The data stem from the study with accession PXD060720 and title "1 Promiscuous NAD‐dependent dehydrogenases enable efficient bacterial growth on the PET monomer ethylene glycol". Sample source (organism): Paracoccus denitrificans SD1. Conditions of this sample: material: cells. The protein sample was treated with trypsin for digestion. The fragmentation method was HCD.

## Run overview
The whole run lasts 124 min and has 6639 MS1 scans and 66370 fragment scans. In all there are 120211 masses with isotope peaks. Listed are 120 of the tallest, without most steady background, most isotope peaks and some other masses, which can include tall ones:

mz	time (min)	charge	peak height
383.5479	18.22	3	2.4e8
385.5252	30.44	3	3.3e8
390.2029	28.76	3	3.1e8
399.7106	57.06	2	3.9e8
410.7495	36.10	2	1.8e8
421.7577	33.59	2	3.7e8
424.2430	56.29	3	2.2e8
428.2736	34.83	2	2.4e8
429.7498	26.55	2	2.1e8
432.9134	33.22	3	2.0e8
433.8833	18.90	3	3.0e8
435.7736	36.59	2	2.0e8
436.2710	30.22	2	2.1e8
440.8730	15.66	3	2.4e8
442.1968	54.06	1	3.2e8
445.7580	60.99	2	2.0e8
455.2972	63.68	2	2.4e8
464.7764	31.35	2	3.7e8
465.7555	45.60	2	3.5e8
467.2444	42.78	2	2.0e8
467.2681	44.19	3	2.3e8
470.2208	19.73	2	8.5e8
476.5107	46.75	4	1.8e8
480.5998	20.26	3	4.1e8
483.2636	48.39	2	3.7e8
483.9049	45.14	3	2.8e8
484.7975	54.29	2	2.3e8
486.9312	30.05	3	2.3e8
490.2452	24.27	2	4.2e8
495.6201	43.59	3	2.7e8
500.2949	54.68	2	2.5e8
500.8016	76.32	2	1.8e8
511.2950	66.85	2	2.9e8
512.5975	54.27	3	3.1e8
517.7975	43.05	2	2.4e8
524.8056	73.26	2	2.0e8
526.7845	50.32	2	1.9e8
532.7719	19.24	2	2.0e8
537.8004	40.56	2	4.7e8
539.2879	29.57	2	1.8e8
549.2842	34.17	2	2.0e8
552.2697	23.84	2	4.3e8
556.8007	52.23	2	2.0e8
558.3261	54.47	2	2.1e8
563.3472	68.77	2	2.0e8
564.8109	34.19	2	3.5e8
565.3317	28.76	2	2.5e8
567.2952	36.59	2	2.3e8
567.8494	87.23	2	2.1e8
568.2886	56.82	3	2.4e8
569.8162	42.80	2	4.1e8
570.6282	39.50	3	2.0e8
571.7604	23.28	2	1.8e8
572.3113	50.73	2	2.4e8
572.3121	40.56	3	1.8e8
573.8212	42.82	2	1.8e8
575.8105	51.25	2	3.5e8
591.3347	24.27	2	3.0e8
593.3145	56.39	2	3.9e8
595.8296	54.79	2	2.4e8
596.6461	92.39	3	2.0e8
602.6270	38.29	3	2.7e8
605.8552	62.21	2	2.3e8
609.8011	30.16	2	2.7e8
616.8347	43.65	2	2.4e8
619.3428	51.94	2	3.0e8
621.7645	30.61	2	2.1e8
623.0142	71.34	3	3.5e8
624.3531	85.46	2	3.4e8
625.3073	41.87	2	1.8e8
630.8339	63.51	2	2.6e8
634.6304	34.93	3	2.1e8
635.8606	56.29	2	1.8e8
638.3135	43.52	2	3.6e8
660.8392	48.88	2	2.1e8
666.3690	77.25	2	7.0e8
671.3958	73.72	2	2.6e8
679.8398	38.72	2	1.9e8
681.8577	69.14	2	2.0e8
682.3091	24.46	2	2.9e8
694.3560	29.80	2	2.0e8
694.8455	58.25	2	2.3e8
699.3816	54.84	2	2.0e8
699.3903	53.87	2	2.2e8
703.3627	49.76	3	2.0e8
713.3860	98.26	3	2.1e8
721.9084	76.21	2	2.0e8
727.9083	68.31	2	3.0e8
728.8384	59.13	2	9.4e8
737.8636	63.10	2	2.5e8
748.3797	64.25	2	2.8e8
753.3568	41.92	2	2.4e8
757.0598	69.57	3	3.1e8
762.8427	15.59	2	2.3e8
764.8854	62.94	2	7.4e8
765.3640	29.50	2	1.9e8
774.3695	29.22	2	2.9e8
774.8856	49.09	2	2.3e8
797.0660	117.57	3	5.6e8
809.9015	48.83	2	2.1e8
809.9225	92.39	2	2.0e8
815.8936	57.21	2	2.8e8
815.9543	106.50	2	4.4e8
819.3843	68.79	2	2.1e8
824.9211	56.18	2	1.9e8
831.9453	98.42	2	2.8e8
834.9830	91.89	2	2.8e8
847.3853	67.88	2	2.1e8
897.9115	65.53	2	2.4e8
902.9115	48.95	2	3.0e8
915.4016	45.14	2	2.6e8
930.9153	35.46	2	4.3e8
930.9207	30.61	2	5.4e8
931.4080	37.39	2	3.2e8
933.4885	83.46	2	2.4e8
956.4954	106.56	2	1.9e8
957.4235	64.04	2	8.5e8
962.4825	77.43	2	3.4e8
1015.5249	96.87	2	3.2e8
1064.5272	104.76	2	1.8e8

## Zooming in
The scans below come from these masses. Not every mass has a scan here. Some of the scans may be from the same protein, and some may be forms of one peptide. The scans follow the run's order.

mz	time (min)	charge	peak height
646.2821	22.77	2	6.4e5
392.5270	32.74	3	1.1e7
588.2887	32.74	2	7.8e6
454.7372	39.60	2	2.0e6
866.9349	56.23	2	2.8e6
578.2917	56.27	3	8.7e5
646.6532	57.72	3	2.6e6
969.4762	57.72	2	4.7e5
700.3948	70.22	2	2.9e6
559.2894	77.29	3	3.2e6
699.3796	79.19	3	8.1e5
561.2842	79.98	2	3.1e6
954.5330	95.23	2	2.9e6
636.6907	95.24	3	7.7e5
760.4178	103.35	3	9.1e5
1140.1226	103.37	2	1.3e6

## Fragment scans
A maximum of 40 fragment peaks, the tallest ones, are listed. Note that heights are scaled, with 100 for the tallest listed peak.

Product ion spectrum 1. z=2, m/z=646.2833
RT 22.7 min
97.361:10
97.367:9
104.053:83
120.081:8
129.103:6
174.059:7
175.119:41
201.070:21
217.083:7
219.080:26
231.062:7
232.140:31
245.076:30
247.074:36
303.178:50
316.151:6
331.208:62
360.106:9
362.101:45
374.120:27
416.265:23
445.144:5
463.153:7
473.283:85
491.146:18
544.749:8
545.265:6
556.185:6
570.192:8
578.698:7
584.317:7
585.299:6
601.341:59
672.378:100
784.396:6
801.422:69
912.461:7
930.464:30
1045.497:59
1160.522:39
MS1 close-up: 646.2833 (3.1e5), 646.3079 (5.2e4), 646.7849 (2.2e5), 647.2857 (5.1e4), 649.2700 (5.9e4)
Likeliest peptide: MDDEEAQGLAGR (99%)
From: Phosphofructokinase (Pden_0882, A1B0E9)
Assignments:
ion	m/z
imm. M	104.053
y1	175.119
int(DE-CO)	217.083
a2	219.080
int(DD)	231.062
y2	232.140
int(DE)	245.076
b2	247.074
y3	303.178
int(DDE)	360.106
b3	362.101
int(DEE)	374.120
y4	416.265
a4	463.153
y5	473.283
b4	491.146
y6-NH3	584.317
y6	601.341
y7	672.378
y8-NH3	784.396
y8	801.422
y9-H2O	912.461
y9	930.464
y10	1045.497
y11	1160.522

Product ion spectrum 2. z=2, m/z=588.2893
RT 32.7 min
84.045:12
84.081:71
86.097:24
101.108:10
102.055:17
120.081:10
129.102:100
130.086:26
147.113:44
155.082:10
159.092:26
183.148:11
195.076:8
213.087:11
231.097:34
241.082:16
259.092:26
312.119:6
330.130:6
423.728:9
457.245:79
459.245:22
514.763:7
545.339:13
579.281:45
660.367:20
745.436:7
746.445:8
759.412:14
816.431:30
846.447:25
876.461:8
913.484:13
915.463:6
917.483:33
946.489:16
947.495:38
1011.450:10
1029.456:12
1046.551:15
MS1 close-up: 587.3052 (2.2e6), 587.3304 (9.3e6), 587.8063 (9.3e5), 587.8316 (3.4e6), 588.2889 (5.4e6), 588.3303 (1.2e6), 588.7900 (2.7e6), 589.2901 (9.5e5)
Likeliest peptide: EEAWDRLEK (90%)
From: 30S ribosomal protein S1 (Pden_3786, A1B8K8)
Assignments:
ion	m/z
imm. E-H2O	84.045
imm. K-NH3	84.081
imm. L/I	86.097
imm. K	101.108
a1	102.055
y1-H2O	129.102
y1-NH3	130.086
y1	147.113
imm. W	159.092
a2	231.097
b2-H2O	241.082
b2	259.092
b3-H2O	312.119
b3	330.130
y6^2	423.728
y7^2	459.245
y8-H2O^2	514.763
y4	545.339
parent-H2O^2	579.281
y5	660.367
y6	846.447
y7	917.483
b8-H2O	1011.450
b8	1029.456

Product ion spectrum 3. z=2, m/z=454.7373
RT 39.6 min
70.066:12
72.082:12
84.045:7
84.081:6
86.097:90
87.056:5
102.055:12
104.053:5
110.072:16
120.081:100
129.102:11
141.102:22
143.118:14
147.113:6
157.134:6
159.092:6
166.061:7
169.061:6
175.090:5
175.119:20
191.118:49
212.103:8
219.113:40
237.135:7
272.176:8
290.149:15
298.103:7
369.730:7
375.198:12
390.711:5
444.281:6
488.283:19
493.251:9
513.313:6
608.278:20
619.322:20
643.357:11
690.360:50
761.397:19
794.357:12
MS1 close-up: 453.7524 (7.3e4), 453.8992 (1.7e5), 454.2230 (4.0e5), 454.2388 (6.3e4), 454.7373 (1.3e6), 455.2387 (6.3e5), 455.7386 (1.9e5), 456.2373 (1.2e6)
Likeliest peptide: FAAMLAER (99%)
From: Phosphofructokinase (Pden_0882, A1B0E9)
Assignments:
ion	m/z
imm. E-H2O	84.045
imm. L/I	86.097
imm. E	102.055
imm. M	104.053
imm. F	120.081
y1	175.119
a2	191.118
b2	219.113
b3	290.149
y3	375.198
y4	488.283
y5	619.322
y6	690.360
y7	761.397

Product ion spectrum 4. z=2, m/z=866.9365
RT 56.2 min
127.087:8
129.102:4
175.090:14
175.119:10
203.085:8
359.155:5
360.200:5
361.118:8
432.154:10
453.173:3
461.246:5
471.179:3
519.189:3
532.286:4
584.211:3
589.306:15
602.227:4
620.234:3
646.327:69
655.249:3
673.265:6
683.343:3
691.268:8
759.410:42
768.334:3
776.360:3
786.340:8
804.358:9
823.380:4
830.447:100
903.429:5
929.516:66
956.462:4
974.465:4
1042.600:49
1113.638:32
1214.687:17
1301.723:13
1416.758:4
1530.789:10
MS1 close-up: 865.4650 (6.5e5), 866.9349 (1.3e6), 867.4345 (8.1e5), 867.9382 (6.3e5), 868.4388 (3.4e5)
Likeliest peptide: AMGGDSTALVALGGATGQR (99%)
From: Phosphofructokinase (Pden_0882, A1B0E9)
Assignments:
ion	m/z
a2	175.090
y1	175.119
b2	203.085
y3	360.200
int(MGGD)	361.118
b5	432.154
y4	461.246
b6	519.189
y5	532.286
y6	589.306
b7-H2O	602.227
b7	620.234
y7	646.327
b8-H2O	673.265
b8	691.268
y8	759.410
a9	776.360
b9-H2O	786.340
b9	804.358
y9	830.447
b10	903.429
y10	929.516
b11-H2O	956.462
b11	974.465
y11	1042.600
y12	1113.638
y13	1214.687
y14	1301.723
y15	1416.758
y17	1530.789

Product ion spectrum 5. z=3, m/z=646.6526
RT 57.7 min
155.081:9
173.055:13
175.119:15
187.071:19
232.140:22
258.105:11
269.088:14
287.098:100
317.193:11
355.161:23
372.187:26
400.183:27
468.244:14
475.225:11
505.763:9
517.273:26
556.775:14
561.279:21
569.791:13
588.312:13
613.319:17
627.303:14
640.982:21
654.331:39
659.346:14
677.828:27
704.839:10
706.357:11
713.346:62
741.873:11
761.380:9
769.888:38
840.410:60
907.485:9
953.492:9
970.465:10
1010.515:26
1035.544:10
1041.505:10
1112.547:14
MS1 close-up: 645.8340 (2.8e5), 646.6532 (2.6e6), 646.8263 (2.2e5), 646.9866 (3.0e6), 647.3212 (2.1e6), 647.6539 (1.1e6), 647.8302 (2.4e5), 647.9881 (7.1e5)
Likeliest peptide: DGNIIATDQGIWHAEAAR (99%)
From: Phosphofructokinase (Pden_0882, A1B0E9)
Assignments:
ion	m/z
b2	173.055
y1	175.119
b3-H2O	269.088
b3	287.098
y3	317.193
a4	372.187
b4	400.183
y8-H2O^2	468.244
y9^2	505.763
y5	517.273
y10-NH3^2	561.279
y10^2	569.791
y11^2	627.303
parent-NH3^3	640.982
y6	654.331
y12^2	677.828
y13-NH3^2	704.839
y13^2	713.346
y14-NH3^2	761.380
y14^2	769.888
y7	840.410
y8	953.492
y9	1010.515

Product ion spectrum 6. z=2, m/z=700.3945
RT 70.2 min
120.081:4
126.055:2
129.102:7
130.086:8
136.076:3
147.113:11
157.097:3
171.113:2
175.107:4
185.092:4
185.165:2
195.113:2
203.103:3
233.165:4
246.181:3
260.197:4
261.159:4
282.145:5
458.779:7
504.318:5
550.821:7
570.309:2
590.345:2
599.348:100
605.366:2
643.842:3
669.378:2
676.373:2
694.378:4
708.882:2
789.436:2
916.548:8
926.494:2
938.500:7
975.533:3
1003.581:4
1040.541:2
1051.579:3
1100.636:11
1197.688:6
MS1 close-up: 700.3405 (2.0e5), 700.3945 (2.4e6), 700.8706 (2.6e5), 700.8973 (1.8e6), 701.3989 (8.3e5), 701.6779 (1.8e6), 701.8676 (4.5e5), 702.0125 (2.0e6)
Likeliest peptide: TTPPSPTLTPFLK (99%)
From: Carbon-nitrogen hydrolase family protein (Pden_0448, A1AZ68)
Assignments:
ion	m/z
imm. F	120.081
y1-H2O	129.102
y1-NH3	130.086
y1	147.113
a2	175.107
b2-H2O	185.092
int(PP)	195.113
b2	203.103
int(FL-CO)	233.165
y2	260.197
int(FL)	261.159
b3-H2O	282.145
y8^2	458.779
y4	504.318
y10^2	550.821
y11-H2O^2	590.345
y11^2	599.348
y5	605.366
y8	916.548
y9	1003.581
y10	1100.636
y11	1197.688

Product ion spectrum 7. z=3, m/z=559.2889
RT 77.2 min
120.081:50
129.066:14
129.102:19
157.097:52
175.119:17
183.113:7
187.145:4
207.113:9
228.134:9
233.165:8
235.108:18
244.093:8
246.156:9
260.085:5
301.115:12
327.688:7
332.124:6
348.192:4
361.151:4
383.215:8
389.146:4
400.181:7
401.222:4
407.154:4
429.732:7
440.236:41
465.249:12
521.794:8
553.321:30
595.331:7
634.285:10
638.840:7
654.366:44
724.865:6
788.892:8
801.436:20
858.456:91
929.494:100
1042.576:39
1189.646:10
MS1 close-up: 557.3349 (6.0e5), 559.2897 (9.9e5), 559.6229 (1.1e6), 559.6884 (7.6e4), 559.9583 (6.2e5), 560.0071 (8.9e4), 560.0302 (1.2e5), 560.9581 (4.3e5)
Likeliest peptide: VGAGDSFLAGFTLGHAR (99%)
From: Phosphofructokinase (Pden_0882, A1B0E9)
Assignments:
ion	m/z
imm. F	120.081
int(GA)	129.066
a2	129.102
b2	157.097
y1	175.119
int(SF-CO)	207.113
b3	228.134
int(SF)	235.108
int(AGD)	244.093
y2	246.156
int(GDS)	260.085
int(GAGD)	301.115
y6^2	327.688
int(SFL)	348.192
y3	383.215
b5	400.181
y7^2	401.222
int(GDSF)	407.154
y8^2	429.732
y4	440.236
y9^2	465.249
y10^2	521.794
y5	553.321
y11^2	595.331
b7	634.285
y12^2	638.840
y6	654.366
y14^2	724.865
y16^2	788.892
y7	801.436
y8	858.456
y9	929.494
y10	1042.576
y11	1189.646

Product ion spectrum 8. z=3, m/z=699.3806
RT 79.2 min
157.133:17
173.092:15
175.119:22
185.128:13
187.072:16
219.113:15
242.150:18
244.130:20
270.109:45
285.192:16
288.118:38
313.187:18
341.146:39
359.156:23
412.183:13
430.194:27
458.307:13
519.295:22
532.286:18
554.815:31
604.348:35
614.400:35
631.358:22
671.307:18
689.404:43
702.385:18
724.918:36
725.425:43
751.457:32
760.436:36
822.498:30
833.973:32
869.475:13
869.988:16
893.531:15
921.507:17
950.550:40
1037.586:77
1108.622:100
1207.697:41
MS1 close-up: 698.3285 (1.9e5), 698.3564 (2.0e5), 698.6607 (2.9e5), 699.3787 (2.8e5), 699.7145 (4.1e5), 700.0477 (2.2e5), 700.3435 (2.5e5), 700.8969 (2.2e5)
Likeliest peptide: ADTAAFAAGLVASGAAHGVIVAR (99%)
From: Phosphofructokinase (Pden_0882, A1B0E9)
Assignments:
ion	m/z
int(TA)	173.092
y1	175.119
b2	187.072
int(AF)	219.113
int(AGL)	242.150
int(TAA)	244.130
b3-H2O	270.109
b3	288.118
int(AAGL)	313.187
b4-H2O	341.146
b4	359.156
b5-H2O	412.183
b5	430.194
y4	458.307
y11^2	519.295
y12^2	554.815
y13^2	604.348
y6	614.400
y15^2	689.404
y16^2	724.918
y16^2+i	725.425
y7	751.457
y17^2	760.436
y8	822.498
y18^2	833.973
y9	893.531
y10	950.550
y11	1037.586
y12	1108.622
y13	1207.697

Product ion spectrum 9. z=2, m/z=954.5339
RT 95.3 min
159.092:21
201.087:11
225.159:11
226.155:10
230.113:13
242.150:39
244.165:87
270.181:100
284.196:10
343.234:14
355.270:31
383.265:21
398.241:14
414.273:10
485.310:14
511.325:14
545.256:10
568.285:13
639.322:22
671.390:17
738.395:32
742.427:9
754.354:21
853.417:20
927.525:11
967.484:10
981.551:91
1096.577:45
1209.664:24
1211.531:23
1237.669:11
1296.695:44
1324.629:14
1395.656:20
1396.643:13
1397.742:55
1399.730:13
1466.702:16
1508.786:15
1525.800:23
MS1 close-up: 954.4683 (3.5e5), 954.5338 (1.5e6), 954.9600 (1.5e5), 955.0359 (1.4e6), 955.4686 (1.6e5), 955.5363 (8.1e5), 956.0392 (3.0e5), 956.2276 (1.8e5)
Likeliest peptide: VGIIQTSLDPAAAWAAVPK (99%)
From: Carbon-nitrogen hydrolase family protein (Pden_0448, A1AZ68)
Assignments:
ion	m/z
imm. W	159.092
y2-H2O	226.155
int(QT)	230.113
int(IQ)	242.150
y2	244.165
b3	270.181
int(GII)	284.196
y3	343.234
a4	355.270
b4	383.265
y4	414.273
y5	485.310
b5	511.325
int(PAAAWA)	568.285
y6	671.390
y7	742.427
y10	981.551
y11	1096.577
y12	1209.664
b13	1237.669
y13	1296.695
y14	1397.742
y15-NH3	1508.786
y15	1525.800

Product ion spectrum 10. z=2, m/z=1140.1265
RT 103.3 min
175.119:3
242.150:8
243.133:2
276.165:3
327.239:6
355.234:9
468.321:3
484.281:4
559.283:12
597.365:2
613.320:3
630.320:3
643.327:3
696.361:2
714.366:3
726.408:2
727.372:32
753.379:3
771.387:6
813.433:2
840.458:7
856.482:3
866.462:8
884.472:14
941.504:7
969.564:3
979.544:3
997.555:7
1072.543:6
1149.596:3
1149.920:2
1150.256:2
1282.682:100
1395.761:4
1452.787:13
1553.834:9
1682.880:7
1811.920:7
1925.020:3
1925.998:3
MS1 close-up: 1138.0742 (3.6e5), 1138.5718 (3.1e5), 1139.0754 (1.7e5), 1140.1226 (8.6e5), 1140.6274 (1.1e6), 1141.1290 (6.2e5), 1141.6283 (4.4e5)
Likeliest peptide: IAGLLEETGIPLMTLPAPGETR (90%)
From: Phosphofructokinase (Pden_0882, A1B0E9)
Assignments:
ion	m/z
y1	175.119
b3	242.150
int(LE)	243.133
y2	276.165
a4	327.239
b4	355.234
b5	468.321
y5	559.283
b6	597.365
y6	630.320
b7	726.408
y7	727.372
y8	840.458
a9	856.482
b9-H2O	866.462
b9	884.472
y9	941.504
a10	969.564
b10-H2O	979.544
b10	997.555
y10	1072.543
y12	1282.682
y13	1395.761
y14	1452.787
y15	1553.834
y16	1682.880
y17	1811.920
y18	1925.020

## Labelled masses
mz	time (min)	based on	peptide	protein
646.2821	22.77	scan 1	MDDEEAQGLAGR	Phosphofructokinase (A1B0E9)
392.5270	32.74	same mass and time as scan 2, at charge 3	EEAWDRLEK	30S ribosomal protein S1 (A1B8K8)
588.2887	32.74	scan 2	EEAWDRLEK	30S ribosomal protein S1 (A1B8K8)
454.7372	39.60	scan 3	FAAMLAER	Phosphofructokinase (A1B0E9)
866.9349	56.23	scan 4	AMGGDSTALVALGGATGQR	Phosphofructokinase (A1B0E9)
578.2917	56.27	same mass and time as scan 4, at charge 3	AMGGDSTALVALGGATGQR	Phosphofructokinase (A1B0E9)
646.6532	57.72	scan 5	DGNIIATDQGIWHAEAAR	Phosphofructokinase (A1B0E9)
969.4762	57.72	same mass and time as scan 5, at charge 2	DGNIIATDQGIWHAEAAR	Phosphofructokinase (A1B0E9)
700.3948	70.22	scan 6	TTPPSPTLTPFLK	Carbon-nitrogen hydrolase family protein (A1AZ68)
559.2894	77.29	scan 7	VGAGDSFLAGFTLGHAR	Phosphofructokinase (A1B0E9)
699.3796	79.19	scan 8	ADTAAFAAGLVASGAAHGVIVAR	Phosphofructokinase (A1B0E9)
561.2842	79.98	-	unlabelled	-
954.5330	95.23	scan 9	VGIIQTSLDPAAAWAAVPK	Carbon-nitrogen hydrolase family protein (A1AZ68)
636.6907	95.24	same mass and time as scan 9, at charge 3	VGIIQTSLDPAAAWAAVPK	Carbon-nitrogen hydrolase family protein (A1AZ68)
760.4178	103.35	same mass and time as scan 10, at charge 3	IAGLLEETGIPLMTLPAPGETR	Phosphofructokinase (A1B0E9)
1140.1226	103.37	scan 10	IAGLLEETGIPLMTLPAPGETR	Phosphofructokinase (A1B0E9)

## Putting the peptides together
- Scans 1, 3, 4, 5, 7, 8 and 10: 7 peptides of Phosphofructokinase (Pden_0882, A1B0E9). These scans cover residues 52-92, 151-158, 191-202, 208-230, 233-250 and 257-273 of its 319 residues.
- Scans 6 and 9: 2 peptides of Carbon-nitrogen hydrolase family protein (Pden_0448, A1AZ68). These scans cover residues 2-33 of its 302 residues.